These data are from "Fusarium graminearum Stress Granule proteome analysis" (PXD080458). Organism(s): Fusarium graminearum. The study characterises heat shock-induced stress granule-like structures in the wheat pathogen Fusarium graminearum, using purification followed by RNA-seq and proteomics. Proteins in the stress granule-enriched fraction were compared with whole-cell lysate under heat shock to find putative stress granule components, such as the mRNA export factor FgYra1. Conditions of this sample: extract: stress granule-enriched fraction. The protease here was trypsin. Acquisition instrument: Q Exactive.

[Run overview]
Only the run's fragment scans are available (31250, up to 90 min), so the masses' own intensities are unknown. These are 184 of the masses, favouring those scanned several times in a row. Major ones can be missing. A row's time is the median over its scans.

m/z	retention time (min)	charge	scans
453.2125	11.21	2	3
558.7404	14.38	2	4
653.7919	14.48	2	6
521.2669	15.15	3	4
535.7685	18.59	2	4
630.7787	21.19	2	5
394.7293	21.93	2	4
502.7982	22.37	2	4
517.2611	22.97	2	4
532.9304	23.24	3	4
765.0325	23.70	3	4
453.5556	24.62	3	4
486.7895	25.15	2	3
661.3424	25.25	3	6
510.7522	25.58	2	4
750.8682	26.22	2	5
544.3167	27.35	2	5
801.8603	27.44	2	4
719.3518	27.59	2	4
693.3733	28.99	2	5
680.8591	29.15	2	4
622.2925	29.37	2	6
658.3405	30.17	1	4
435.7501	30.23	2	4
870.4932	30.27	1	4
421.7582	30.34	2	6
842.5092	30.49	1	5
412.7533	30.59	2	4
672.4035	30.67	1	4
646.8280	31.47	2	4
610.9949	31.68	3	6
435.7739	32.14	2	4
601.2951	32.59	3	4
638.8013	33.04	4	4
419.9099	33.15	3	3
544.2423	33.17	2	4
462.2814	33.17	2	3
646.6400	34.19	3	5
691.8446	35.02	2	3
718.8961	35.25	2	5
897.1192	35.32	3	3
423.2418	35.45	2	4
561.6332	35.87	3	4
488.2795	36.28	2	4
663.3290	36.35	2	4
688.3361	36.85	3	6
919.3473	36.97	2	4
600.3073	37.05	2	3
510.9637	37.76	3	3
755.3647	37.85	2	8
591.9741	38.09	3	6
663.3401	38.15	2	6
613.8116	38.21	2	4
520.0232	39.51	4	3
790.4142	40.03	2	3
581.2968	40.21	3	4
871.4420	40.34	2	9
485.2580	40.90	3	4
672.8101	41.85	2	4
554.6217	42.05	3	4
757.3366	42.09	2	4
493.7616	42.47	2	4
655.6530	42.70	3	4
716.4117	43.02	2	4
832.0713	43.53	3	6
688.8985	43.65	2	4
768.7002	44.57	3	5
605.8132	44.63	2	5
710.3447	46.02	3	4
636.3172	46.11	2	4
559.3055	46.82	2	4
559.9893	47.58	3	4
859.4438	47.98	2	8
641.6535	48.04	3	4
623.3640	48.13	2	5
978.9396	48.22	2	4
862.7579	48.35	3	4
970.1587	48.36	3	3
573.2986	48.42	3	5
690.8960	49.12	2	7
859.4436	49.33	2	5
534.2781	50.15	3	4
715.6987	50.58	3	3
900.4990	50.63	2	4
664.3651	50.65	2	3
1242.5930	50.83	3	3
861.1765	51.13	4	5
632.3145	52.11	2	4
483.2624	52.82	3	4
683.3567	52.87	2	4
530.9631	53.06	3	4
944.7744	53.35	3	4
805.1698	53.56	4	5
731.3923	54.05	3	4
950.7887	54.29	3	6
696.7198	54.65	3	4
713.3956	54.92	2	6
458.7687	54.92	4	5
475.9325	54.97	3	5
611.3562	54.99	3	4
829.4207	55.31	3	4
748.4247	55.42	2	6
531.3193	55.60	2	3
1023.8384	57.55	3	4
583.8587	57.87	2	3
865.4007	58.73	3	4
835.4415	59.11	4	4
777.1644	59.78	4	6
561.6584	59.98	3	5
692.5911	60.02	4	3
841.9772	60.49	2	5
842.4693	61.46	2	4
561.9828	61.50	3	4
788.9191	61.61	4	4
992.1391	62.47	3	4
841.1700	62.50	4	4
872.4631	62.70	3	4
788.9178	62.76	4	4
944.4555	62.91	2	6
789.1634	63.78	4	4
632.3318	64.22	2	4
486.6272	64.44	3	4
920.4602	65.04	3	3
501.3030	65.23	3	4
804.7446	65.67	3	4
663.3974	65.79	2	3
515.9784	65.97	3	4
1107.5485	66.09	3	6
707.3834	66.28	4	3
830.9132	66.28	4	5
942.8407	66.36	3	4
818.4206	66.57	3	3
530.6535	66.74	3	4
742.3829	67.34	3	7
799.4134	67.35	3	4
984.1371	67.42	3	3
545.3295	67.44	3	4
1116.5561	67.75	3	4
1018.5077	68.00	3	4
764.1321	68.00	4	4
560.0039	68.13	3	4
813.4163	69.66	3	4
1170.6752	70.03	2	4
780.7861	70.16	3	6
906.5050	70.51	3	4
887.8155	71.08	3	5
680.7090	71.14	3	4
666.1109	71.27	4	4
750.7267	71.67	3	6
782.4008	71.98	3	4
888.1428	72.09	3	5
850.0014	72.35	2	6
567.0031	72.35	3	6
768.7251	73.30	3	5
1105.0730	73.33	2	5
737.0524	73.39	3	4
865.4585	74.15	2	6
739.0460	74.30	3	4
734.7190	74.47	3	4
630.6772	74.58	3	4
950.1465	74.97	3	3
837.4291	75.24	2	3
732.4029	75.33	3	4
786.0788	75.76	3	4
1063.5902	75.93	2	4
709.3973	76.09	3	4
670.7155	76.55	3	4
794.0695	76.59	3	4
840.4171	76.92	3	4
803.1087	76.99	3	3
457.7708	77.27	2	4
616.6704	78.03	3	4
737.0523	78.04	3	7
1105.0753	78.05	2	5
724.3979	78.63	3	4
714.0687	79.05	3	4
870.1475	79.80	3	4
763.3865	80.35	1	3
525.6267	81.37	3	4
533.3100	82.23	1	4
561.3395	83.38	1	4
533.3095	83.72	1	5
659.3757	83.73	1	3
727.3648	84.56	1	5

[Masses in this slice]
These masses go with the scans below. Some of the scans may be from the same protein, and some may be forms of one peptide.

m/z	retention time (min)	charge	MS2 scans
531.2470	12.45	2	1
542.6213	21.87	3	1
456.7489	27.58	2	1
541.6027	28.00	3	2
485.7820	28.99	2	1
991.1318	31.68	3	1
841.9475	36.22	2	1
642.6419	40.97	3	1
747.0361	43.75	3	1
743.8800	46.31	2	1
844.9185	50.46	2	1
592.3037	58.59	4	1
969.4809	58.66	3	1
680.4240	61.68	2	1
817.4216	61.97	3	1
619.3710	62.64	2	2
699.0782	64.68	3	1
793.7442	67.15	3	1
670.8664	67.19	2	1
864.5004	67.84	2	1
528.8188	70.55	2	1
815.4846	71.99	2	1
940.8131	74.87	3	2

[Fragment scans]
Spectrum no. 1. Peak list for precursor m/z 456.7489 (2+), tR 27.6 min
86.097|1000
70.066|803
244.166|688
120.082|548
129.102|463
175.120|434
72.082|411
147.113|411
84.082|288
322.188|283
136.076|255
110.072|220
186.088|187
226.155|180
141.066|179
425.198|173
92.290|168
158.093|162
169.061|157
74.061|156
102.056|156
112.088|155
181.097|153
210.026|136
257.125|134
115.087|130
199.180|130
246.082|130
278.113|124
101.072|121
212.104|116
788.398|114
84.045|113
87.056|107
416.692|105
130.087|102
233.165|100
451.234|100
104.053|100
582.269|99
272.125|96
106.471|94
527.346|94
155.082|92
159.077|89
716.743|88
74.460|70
Likeliest peptide: none found

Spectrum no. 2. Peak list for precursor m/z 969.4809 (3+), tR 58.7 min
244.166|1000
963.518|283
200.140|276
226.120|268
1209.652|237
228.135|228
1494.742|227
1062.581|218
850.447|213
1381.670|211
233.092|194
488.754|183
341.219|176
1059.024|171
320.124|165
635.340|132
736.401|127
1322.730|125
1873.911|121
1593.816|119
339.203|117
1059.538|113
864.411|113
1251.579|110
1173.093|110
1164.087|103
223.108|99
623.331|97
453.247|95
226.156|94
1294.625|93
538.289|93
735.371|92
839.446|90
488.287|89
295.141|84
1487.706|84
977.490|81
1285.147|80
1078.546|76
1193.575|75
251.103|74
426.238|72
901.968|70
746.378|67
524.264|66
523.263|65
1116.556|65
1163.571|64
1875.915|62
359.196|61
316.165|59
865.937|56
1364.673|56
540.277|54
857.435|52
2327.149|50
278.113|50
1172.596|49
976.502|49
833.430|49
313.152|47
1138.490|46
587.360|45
Likeliest peptide: YSSPQLNPFAAHVLSTDTIENYVDPK (confidence 99%)
Fragment ions:
244.166 → y2
359.196 → y3
735.371 → y6
864.411 → y7
977.490 → y8
1078.546 → y9
1193.575 → y10
1294.625 → y11
1381.670 → y12
1494.742 → y13
1593.816 → y14
865.937 → y15(2+)
1059.024 → y19(2+)
1172.596 → y21(2+)
1285.147 → y23(2+)
251.103 → b2
857.435 → b16(2+)
226.156 → y2-H2O
2327.149 → y21-NH3
1164.087 → y21-NH3(2+)
233.092 → b2-H2O
320.124 → b3-H2O
223.108 → a2
200.140 → internal LN-CO
226.120 → internal PQ
228.135 → internal LN
278.113 → internal NY
295.141 → internal SPQ-H2O
313.152 → internal SPQ
316.165 → internal PFA
339.203 → internal PQL
426.238 → internal SPQL
453.247 → internal PQLN
524.264 → internal PFAAH
623.331 → internal PFAAHV
1173.093 → y21(2+)+i

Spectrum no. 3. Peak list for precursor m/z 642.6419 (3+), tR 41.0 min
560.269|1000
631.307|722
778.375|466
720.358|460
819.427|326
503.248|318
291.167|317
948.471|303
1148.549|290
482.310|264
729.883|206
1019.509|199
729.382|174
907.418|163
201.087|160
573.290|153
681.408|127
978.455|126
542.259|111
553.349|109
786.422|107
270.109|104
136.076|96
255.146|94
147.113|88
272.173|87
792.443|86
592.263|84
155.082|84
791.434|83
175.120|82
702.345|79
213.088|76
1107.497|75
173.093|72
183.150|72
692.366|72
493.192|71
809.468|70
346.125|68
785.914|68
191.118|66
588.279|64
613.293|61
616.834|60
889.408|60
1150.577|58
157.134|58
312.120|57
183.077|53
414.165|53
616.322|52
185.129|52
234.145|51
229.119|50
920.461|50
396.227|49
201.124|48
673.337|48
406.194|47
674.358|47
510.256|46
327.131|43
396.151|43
Likeliest peptide: KVTEDFVEAEFAGPDGSK (confidence 99%)
Fragment ions:
147.113 → y1
234.145 → y2
291.167 → y3
406.194 → y4
503.248 → y5
560.269 → y6
631.307 → y7
778.375 → y8
907.418 → y9
978.455 → y10
1107.497 → y11
573.290 → b5
720.358 → b6
819.427 → b7
948.471 → b8
1019.509 → b9
510.256 → b9(2+)
1148.549 → b10
542.259 → y6-H2O
613.293 → y7-H2O
889.408 → y9-H2O
702.345 → b6-H2O
692.366 → a6
791.434 → a7
155.082 → internal GP
173.093 → internal EA-CO
183.077 → internal EA-H2O
201.087 → internal EA
201.124 → internal VT
213.088 → internal PD
229.119 → internal VE
270.109 → internal GPD
327.131 → internal GPDG
346.125 → internal TED
493.192 → internal TEDF

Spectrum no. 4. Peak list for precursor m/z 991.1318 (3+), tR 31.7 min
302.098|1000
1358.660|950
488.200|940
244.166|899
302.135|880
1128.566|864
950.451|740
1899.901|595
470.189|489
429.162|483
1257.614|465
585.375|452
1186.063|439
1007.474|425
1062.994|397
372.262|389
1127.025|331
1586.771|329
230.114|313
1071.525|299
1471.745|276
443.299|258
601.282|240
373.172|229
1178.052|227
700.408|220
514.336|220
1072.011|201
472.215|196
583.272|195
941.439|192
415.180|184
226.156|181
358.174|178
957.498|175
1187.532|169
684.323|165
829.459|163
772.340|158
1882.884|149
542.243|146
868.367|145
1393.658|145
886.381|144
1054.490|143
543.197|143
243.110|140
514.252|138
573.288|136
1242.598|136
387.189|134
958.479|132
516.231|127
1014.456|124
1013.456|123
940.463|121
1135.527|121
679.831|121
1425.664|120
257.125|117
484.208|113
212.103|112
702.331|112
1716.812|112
Likeliest peptide: unknown

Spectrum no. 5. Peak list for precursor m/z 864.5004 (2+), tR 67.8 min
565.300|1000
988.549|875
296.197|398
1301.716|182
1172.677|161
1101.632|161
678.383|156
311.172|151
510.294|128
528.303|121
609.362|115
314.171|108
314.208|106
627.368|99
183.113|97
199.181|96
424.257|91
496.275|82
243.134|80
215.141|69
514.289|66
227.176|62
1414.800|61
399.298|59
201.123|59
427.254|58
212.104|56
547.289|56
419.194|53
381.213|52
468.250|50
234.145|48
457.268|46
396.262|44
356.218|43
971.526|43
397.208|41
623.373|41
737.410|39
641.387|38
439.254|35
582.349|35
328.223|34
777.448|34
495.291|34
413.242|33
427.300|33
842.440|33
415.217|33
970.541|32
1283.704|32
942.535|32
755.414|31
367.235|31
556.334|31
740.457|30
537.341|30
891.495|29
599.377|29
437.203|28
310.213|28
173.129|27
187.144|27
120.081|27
Likeliest peptide: VTLIEALPNVLPSFSK (confidence 99%)
Fragment ions:
234.145 → y2
381.213 → y3
468.250 → y4
565.300 → y5
678.383 → y6
777.448 → y7
891.495 → y8
988.549 → y9
1101.632 → y10
1172.677 → y11
1301.716 → y12
1414.800 → y13
201.123 → b2
314.208 → b3
556.334 → b5
627.368 → b6
740.457 → b7
547.289 → y5-H2O
970.541 → y9-H2O
971.526 → y9-NH3
1283.704 → y12-H2O
183.113 → b2-H2O
296.197 → b3-H2O
609.362 → b6-H2O
173.129 → a2
599.377 → a6
187.144 → internal TL-CO
199.181 → internal LI-CO
212.104 → internal PN
215.141 → internal TL
227.176 → internal LI
243.134 → internal IE
310.213 → internal VLP
311.172 → internal PNV
314.171 → internal IEA
328.223 → internal TLI
356.218 → internal LIE
419.194 → internal PSFS
424.257 → internal LPNV
427.254 → internal LIEA
457.268 → internal TLIE
120.081 → immonium F

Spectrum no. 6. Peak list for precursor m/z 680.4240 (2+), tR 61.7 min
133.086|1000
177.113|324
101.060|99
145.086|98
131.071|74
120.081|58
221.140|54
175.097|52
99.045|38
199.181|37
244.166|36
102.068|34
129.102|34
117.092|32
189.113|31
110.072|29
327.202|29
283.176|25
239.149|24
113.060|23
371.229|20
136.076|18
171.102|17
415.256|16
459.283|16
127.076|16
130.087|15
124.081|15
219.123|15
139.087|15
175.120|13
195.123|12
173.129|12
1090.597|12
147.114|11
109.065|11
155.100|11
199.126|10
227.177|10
Likeliest peptide: unknown

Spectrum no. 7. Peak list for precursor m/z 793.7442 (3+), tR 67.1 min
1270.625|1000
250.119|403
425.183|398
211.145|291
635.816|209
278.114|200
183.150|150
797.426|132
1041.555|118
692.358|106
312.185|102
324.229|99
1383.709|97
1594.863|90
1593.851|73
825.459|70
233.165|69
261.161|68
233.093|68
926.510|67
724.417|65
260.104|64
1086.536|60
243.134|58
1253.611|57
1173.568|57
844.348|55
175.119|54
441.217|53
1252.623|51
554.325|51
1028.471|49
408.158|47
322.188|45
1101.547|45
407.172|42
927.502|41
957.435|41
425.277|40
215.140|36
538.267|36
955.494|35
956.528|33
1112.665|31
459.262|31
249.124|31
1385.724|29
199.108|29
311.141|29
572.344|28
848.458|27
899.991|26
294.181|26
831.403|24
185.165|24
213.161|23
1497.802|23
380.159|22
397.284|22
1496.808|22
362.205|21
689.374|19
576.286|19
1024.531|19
Likeliest peptide: NYFLFTPLLPSC[Carbamidomethyl]TTGLIEHR (confidence 99%)
Fragment ions:
175.119 → y1
441.217 → y3
724.417 → y6
825.459 → y7
926.510 → y8
1086.536 → y9
1173.568 → y10
1270.625 → y11
635.816 → y11(2+)
1383.709 → y12
692.358 → y12(2+)
1593.851 → y14
797.426 → y14(2+)
278.114 → b2
425.183 → b3
538.267 → b4
1252.623 → y11-H2O
260.104 → b2-H2O
407.172 → b3-H2O
408.158 → b3-NH3
250.119 → a2
183.150 → internal PL-CO
199.108 → internal TP
211.145 → internal PL
215.140 → internal IE-CO
233.165 → internal FL-CO
243.134 → internal IE
249.124 → internal FT
261.161 → internal FL
311.141 → internal YF
324.229 → internal PLL
362.205 → internal LFT
425.277 → internal TPLL
459.262 → internal LFTP
1594.863 → y14+i

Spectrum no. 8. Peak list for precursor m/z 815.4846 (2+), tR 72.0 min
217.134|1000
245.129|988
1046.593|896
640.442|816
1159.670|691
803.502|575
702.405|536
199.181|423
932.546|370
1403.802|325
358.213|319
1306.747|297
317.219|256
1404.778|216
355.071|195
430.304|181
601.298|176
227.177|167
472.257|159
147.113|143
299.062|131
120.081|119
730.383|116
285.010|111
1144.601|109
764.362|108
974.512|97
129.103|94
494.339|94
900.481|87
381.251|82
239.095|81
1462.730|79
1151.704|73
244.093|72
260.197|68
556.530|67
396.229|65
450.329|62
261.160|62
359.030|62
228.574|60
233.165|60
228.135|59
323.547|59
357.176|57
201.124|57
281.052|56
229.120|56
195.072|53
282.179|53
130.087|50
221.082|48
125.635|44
Likeliest peptide: LIPFLNEYPLLGIK (confidence 99%)
Fragment ions:
147.113 → y1
260.197 → y2
317.219 → y3
430.304 → y4
640.442 → y6
803.502 → y7
932.546 → y8
1046.593 → y9
1159.670 → y10
1306.747 → y11
1403.802 → y12
702.405 → y12(2+)
227.177 → b2
129.103 → y1-H2O
130.087 → y1-NH3
199.181 → a2
217.134 → internal PF-CO
228.135 → internal LN
233.165 → internal FL-CO
244.093 → internal NE
245.129 → internal PF
261.160 → internal FL
357.176 → internal LNE
358.213 → internal IPF
381.251 → internal PLLG
472.257 → internal PFLN
494.339 → internal PLLGI
601.298 → internal PFLNE
764.362 → internal PFLNEY
120.081 → immonium F

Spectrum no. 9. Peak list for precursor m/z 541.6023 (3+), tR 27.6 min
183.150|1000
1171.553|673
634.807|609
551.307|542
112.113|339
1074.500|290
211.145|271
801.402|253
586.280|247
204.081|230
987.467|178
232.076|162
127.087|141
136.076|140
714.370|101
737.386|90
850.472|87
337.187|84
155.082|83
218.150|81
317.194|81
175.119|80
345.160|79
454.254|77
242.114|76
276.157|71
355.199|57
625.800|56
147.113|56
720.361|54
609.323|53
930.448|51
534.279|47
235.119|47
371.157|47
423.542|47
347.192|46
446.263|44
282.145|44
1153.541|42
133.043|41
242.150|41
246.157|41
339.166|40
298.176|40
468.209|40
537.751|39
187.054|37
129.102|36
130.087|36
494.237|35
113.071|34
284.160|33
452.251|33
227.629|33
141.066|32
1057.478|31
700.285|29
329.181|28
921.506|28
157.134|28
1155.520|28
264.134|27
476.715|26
Likeliest peptide: no peptide assigned

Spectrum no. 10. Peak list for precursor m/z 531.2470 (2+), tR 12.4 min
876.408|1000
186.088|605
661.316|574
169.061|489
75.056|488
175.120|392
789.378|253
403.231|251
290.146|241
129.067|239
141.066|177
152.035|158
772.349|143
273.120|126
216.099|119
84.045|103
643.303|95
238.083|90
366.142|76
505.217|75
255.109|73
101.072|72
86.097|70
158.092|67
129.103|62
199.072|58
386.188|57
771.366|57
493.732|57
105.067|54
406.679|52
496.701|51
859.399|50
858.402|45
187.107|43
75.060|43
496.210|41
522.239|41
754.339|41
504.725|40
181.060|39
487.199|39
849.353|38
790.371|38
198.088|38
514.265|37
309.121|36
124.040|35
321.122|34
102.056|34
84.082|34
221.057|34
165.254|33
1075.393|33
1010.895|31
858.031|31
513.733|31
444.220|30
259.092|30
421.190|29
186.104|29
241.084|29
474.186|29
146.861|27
Likeliest peptide: GQSQEEIDR (confidence 99%)
Fragment ions:
175.120 → y1
290.146 → y2
403.231 → y3
661.316 → y5
789.378 → y6
876.408 → y7
186.088 → b2
273.120 → b3
772.349 → b7
514.265 → y4-H2O
643.303 → y5-H2O
771.366 → y6-H2O
386.188 → y6-H2O(2+)
858.402 → y7-H2O
493.732 → y8-H2O(2+)
169.061 → b2-NH3
255.109 → b3-H2O
754.339 → b7-H2O
158.092 → a2
522.239 → precursor-H2O(2+)
198.088 → internal QS-H2O
216.099 → internal QS
241.084 → internal EE-H2O
259.092 → internal EE
474.186 → internal SQEE
84.045 → immonium E-H2O
86.097 → immonium L/I
101.072 → immonium Q
102.056 → immonium E

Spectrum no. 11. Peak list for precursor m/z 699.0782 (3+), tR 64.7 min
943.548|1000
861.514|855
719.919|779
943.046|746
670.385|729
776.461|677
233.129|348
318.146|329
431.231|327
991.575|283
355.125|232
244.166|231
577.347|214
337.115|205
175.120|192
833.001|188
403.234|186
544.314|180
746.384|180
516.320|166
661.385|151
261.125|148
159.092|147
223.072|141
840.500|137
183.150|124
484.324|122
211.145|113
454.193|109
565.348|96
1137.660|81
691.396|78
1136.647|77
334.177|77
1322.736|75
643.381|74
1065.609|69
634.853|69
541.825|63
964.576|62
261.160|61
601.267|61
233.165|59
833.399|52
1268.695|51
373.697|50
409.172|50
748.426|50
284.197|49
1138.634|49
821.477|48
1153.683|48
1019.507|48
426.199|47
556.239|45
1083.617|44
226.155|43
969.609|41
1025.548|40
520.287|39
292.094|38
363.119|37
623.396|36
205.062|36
Likeliest peptide: IPYGLLVWATGNAVRPIVR (confidence 99%)
Fragment ions:
175.120 → y1
484.324 → y4
541.825 → y10(2+)
1153.683 → y11
577.347 → y11(2+)
670.385 → y12(2+)
719.919 → y13(2+)
776.461 → y14(2+)
833.001 → y15(2+)
861.514 → y16(2+)
943.046 → y17(2+)
991.575 → y18(2+)
211.145 → b2
431.231 → b4
544.314 → b5
623.396 → y5-NH3
964.576 → y9-NH3
1065.609 → y10-NH3
1136.647 → y11-NH3
1322.736 → y12-NH3
661.385 → y12-H2O(2+)
183.150 → a2
403.234 → a4
516.320 → a5
233.129 → internal PY-CO
261.125 → internal PY
284.197 → internal GLL
318.146 → internal PYG
334.177 → internal YGL
643.381 → internal PYGLLV
159.092 → immonium W
943.548 → y17(2+)+i
1137.660 → y11-NH3+i

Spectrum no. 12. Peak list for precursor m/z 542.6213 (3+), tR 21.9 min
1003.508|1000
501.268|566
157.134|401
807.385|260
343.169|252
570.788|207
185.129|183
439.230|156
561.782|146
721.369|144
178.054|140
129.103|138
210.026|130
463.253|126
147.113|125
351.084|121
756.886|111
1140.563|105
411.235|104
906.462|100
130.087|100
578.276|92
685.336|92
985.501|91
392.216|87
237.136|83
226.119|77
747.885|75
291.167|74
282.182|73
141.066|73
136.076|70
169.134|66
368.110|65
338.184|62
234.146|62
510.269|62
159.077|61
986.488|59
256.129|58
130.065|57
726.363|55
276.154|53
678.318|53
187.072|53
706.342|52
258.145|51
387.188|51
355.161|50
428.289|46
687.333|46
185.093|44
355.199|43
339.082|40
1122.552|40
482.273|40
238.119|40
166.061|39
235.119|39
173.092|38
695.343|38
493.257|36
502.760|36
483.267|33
Likeliest peptide: unidentified

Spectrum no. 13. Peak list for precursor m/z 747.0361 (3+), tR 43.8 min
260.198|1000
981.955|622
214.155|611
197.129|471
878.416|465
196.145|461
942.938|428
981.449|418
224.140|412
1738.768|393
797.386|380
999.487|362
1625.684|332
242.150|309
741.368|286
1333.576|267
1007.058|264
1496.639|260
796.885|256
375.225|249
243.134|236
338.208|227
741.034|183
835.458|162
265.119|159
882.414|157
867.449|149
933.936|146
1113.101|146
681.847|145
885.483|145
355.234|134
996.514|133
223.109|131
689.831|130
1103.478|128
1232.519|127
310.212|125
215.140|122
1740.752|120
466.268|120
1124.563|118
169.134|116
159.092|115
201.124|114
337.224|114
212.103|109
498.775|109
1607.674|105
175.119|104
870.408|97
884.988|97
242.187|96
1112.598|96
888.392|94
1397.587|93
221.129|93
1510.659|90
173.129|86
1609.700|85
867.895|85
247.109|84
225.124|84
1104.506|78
Likeliest peptide: QLIEYTENTMREENIDIK (confidence 90%)
Fragment ions:
260.198 → y2
375.225 → y3
796.885 → y13(2+)
878.416 → y14(2+)
942.938 → y15(2+)
999.487 → y16(2+)
242.150 → b2
355.234 → b3
242.187 → y2-H2O
933.936 → y15-H2O(2+)
224.140 → b2-H2O
225.124 → b2-NH3
337.224 → b3-H2O
338.208 → b3-NH3
466.268 → b4-H2O
867.895 → b14-NH3(2+)
981.449 → b16-H2O(2+)
214.155 → a2
741.034 → precursor-H2O(3+)
741.368 → precursor-NH3(3+)
215.140 → internal IE-CO
243.134 → internal IE
247.109 → internal YT-H2O
265.119 → internal YT
797.386 → y13(2+)+i
981.955 → b16-H2O(2+)+i

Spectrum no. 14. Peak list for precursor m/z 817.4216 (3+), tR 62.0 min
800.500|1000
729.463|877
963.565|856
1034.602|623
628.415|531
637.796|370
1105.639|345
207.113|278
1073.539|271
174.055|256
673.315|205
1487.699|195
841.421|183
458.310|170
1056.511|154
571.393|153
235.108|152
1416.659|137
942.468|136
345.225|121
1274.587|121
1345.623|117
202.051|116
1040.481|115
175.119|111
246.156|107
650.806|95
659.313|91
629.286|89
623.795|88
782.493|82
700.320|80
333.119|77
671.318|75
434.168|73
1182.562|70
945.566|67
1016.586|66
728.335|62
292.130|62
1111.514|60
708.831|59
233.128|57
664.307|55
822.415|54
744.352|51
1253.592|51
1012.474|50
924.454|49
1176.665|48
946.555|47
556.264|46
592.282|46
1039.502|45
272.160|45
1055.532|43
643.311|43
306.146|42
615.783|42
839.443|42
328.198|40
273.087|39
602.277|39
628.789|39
Likeliest peptide: unassigned

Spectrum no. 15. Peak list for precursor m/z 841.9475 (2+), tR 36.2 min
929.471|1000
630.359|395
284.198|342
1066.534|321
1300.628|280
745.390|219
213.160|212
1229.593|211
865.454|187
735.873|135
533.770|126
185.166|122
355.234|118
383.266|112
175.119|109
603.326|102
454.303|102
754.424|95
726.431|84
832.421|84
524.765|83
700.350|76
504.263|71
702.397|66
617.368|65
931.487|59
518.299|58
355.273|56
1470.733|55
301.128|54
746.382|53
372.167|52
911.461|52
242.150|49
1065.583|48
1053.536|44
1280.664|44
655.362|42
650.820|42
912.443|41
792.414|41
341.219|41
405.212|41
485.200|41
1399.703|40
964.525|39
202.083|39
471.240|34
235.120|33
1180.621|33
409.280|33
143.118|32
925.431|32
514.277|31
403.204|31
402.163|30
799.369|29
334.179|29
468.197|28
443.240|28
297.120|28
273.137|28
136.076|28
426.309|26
Likeliest peptide: none found

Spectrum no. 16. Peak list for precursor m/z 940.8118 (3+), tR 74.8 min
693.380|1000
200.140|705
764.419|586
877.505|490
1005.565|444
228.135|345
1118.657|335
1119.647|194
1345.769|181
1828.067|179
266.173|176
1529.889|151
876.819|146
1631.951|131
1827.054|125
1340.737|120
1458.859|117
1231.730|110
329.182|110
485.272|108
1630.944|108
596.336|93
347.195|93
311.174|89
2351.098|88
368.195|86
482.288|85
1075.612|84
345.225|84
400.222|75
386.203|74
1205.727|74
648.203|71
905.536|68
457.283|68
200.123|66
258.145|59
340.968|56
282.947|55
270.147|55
Likeliest peptide: no confident match

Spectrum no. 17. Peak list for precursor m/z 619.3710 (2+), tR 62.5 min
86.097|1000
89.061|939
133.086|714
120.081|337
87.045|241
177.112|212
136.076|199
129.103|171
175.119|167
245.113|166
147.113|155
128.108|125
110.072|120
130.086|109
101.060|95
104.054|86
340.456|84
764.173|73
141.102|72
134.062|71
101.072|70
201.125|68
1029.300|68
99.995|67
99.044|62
Likeliest peptide: unidentified

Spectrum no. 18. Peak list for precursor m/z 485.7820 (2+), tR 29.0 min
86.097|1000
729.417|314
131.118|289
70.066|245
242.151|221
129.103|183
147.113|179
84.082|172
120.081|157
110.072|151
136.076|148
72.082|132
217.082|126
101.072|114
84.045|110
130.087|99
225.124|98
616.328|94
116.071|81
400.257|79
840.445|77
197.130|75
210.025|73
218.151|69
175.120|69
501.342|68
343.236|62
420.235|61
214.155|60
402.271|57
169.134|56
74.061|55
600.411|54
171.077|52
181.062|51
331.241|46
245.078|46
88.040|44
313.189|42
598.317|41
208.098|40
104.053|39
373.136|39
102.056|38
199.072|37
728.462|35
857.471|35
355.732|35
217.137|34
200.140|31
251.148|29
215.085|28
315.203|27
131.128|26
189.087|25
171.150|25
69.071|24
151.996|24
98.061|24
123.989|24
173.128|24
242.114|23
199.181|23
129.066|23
Likeliest peptide: LQLESGPVK (confidence 99%)
Fragment ions:
147.113 → y1
343.236 → y3
400.257 → y4
616.328 → y6
729.417 → y7
857.471 → y8
242.151 → b2
129.103 → y1-H2O
130.087 → y1-NH3
598.317 → y6-H2O
840.445 → y8-NH3
420.235 → y8-H2O(2+)
225.124 → b2-NH3
214.155 → a2
169.134 → internal PV-CO
189.087 → internal ES-CO
197.130 → internal PV
199.072 → internal ES-H2O
217.082 → internal ES
242.114 → internal SGP
70.066 → immonium P
72.082 → immonium V
84.045 → immonium E-H2O
84.082 → immonium K-NH3
86.097 → immonium L/I
101.072 → immonium Q
102.056 → immonium E

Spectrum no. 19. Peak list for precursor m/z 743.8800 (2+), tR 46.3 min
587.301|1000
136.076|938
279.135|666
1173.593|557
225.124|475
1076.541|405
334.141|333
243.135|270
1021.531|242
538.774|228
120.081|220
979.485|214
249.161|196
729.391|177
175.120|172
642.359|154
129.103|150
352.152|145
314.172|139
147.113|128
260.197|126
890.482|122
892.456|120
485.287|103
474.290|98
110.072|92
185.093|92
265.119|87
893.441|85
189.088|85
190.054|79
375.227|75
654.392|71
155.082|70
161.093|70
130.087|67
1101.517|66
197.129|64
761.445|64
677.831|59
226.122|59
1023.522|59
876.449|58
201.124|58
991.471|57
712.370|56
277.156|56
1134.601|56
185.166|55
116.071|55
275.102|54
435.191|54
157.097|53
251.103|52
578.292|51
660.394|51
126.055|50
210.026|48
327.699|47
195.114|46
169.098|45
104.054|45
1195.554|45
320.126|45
Likeliest peptide: TSYIMETSVVDIK selected as M+1 (confidence 99%)
Fragment ions:
147.113 → y1
260.197 → y2
375.227 → y3
474.290 → y4
660.394 → y6
761.445 → y7
890.482 → y8
1021.531 → y9
1134.601 → y10
189.088 → b2
352.152 → b3
129.103 → y1-H2O
130.087 → y1-NH3
334.141 → b3-H2O
161.093 → a2
314.172 → internal VVD
104.054 → immonium M
136.076 → immonium Y

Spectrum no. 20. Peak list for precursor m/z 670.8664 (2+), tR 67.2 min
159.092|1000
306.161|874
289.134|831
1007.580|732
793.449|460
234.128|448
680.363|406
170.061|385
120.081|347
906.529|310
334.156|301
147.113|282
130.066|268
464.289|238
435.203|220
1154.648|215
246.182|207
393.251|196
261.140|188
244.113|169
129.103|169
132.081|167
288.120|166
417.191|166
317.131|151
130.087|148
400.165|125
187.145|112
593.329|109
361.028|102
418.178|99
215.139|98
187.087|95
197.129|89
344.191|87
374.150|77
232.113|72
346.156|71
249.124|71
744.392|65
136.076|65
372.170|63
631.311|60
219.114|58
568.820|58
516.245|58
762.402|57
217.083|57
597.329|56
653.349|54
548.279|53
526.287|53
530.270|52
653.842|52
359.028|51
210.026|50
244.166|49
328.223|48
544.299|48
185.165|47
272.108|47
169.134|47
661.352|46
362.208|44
Likeliest peptide: WFTLLSEAFVK (confidence 99%)
Fragment ions:
147.113 → y1
246.182 → y2
393.251 → y3
464.289 → y4
593.329 → y5
680.363 → y6
793.449 → y7
906.529 → y8
1007.580 → y9
1154.648 → y10
334.156 → b2
435.203 → b3
129.103 → y1-H2O
130.087 → y1-NH3
568.820 → y10-H2O(2+)
417.191 → b3-H2O
530.270 → b4-H2O
306.161 → a2
187.145 → internal TL-CO
197.129 → internal TL-H2O
215.139 → internal TL
217.083 → internal SE
219.114 → internal AF
249.124 → internal FT
288.120 → internal SEA
328.223 → internal TLL
362.208 → internal FTL
120.081 → immonium F
159.092 → immonium W

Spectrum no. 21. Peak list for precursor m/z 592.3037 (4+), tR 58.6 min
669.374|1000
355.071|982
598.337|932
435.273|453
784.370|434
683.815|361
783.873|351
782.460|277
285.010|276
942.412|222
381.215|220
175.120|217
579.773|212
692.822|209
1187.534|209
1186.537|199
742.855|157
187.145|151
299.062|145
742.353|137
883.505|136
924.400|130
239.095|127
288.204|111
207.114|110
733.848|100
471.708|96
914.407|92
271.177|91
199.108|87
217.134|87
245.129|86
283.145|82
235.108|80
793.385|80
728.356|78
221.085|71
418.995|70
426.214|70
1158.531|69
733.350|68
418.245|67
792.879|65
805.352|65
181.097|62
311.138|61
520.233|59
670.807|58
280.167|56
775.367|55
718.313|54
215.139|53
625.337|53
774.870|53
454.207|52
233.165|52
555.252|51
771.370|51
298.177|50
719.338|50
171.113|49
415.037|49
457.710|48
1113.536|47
Likeliest peptide: TTNHTYSHPFPTVTLAYFLR (confidence 99%)
Fragment ions:
175.120 → y1
288.204 → y2
435.273 → y3
598.337 → y4
669.374 → y5
782.460 → y6
883.505 → y7
454.207 → b4
555.252 → b5
718.313 → b6
805.352 → b7
942.412 → b8
471.708 → b8(2+)
520.233 → b9(2+)
1186.537 → b10
692.822 → b12(2+)
742.353 → b13(2+)
792.879 → b14(2+)
271.177 → y2-NH3
418.245 → y3-NH3
924.400 → b8-H2O
683.815 → b12-H2O(2+)
733.350 → b13-H2O(2+)
733.848 → b13-NH3(2+)
783.873 → b14-H2O(2+)
784.370 → b14-NH3(2+)
426.214 → a4
1158.531 → a10
171.113 → internal PT-CO
181.097 → internal PT-H2O
187.145 → internal TL-CO
199.108 → internal PT
207.114 → internal AY-CO
215.139 → internal TL
217.134 → internal PF-CO
235.108 → internal AY
245.129 → internal PF
280.167 → internal PTV-H2O
283.145 → internal YF-CO
298.177 → internal PTV
311.138 → internal YF
742.855 → b13(2+)+i
793.385 → b14(2+)+i
1187.534 → b10+i

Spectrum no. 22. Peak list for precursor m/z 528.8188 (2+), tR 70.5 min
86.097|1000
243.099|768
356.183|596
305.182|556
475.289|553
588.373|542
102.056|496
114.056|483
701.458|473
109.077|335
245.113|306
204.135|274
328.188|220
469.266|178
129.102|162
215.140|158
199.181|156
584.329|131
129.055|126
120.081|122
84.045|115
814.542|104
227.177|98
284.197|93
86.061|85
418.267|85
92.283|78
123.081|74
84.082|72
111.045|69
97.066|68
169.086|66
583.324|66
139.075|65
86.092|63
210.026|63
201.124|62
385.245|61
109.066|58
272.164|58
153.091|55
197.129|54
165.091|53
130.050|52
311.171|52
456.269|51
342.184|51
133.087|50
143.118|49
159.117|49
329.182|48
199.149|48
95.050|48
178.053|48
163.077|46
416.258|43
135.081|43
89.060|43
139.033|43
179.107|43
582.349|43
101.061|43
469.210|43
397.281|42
Likeliest peptide: none found

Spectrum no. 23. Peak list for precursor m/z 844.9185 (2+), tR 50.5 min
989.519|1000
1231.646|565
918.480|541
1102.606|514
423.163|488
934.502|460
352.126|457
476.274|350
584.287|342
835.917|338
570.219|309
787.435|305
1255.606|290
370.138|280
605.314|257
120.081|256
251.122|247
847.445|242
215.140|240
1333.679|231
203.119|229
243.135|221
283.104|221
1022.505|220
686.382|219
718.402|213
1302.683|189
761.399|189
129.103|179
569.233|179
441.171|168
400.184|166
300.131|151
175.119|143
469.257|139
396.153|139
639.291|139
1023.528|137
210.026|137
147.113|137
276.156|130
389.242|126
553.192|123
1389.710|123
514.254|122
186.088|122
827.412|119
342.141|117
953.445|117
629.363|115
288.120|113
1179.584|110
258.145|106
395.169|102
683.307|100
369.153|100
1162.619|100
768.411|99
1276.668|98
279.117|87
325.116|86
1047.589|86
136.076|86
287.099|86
Likeliest peptide: QGNSAEIAAEIESLEK (confidence 99%)
Fragment ions:
147.113 → y1
276.156 → y2
389.242 → y3
476.274 → y4
605.314 → y5
718.402 → y6
847.445 → y7
918.480 → y8
989.519 → y9
1102.606 → y10
1231.646 → y11
1302.683 → y12
1389.710 → y13
186.088 → b2
300.131 → b3
129.103 → y1-H2O
258.145 → y2-H2O
283.104 → b3-NH3
369.153 → b4-H2O
370.138 → b4-NH3
441.171 → b5-NH3
569.233 → b6-H2O
570.219 → b6-NH3
683.307 → b7-NH3
953.445 → b10-H2O
835.917 → precursor-H2O(2+)
215.140 → internal EI-CO
243.135 → internal EI
288.120 → internal SAE

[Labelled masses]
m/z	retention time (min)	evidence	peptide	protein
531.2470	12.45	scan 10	GQSQEEIDR	NADH:ubiquinone reductase (non-electrogenic) (A0A2H3GJY6)
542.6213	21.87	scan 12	unknown	-
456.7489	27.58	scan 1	unknown	-
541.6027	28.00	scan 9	unknown	-
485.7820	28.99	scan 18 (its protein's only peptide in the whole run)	LQLESGPVK	Oxidoreductase NAD-binding domain-containing protein 1 (A0A4V6YWU4) (rests on one peptide)
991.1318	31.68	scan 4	unknown	-
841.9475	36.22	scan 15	unknown	-
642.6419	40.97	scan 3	KVTEDFVEAEFAGPDGSK	NADH:ubiquinone reductase (non-electrogenic) (A0A2H3GJY6)
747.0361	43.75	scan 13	QLIEYTENTMREENIDIK	NADH:ubiquinone reductase (non-electrogenic) (A0A2H3GJY6)
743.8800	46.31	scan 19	TSYIMETSVVDIK selected as M+1	PRELI/MSF1 domain-containing protein (A0A4E9D2C4)
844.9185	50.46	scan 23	QGNSAEIAAEIESLEK	NADH:ubiquinone reductase (non-electrogenic) (A0A2H3GJY6)
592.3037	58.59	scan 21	TTNHTYSHPFPTVTLAYFLR	PRELI/MSF1 domain-containing protein (A0A4E9D2C4)
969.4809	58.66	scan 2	YSSPQLNPFAAHVLSTDTIENYVDPK	PRELI/MSF1 domain-containing protein (A0A4E9D2C4)
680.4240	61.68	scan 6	unknown	-
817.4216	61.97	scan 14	unknown	-
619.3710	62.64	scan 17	unknown	-
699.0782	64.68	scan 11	IPYGLLVWATGNAVRPIVR	NADH:ubiquinone reductase (non-electrogenic) (A0A2H3GJY6)
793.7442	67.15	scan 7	NYFLFTPLLPSC[Carbamidomethyl]TTGLIEHR	NADH:ubiquinone reductase (non-electrogenic) (A0A2H3GJY6)
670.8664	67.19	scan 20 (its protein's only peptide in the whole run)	WFTLLSEAFVK	Chromosome 4, complete genome (I1RTZ0) (rests on one peptide)
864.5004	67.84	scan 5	VTLIEALPNVLPSFSK	NADH:ubiquinone reductase (non-electrogenic) (A0A2H3GJY6)
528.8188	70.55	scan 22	unknown	-
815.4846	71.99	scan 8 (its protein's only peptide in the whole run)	LIPFLNEYPLLGIK	ATP synthase subunit a (A0A9N8RPA6) (rests on one peptide)
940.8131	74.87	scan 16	unknown	-

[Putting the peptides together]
- Scans 2, 19 and 21: 3 peptides of PRELI/MSF1 domain-containing protein (FUG_LOCUS34977, A0A4E9D2C4, Gibberella zeae). These scans cover residues 452-497 and 534-546 of its 678 residues.
- Scans 3, 5, 7, 10, 11, 13 and 23: 7 peptides of NADH:ubiquinone reductase (non-electrogenic) (FUG_LOCUS133109, A0A2H3GJY6, Gibberella zeae). These scans cover residues 143-162, 265-273, 314-347, 354-371, 376-394 and 477-492 of its 575 residues.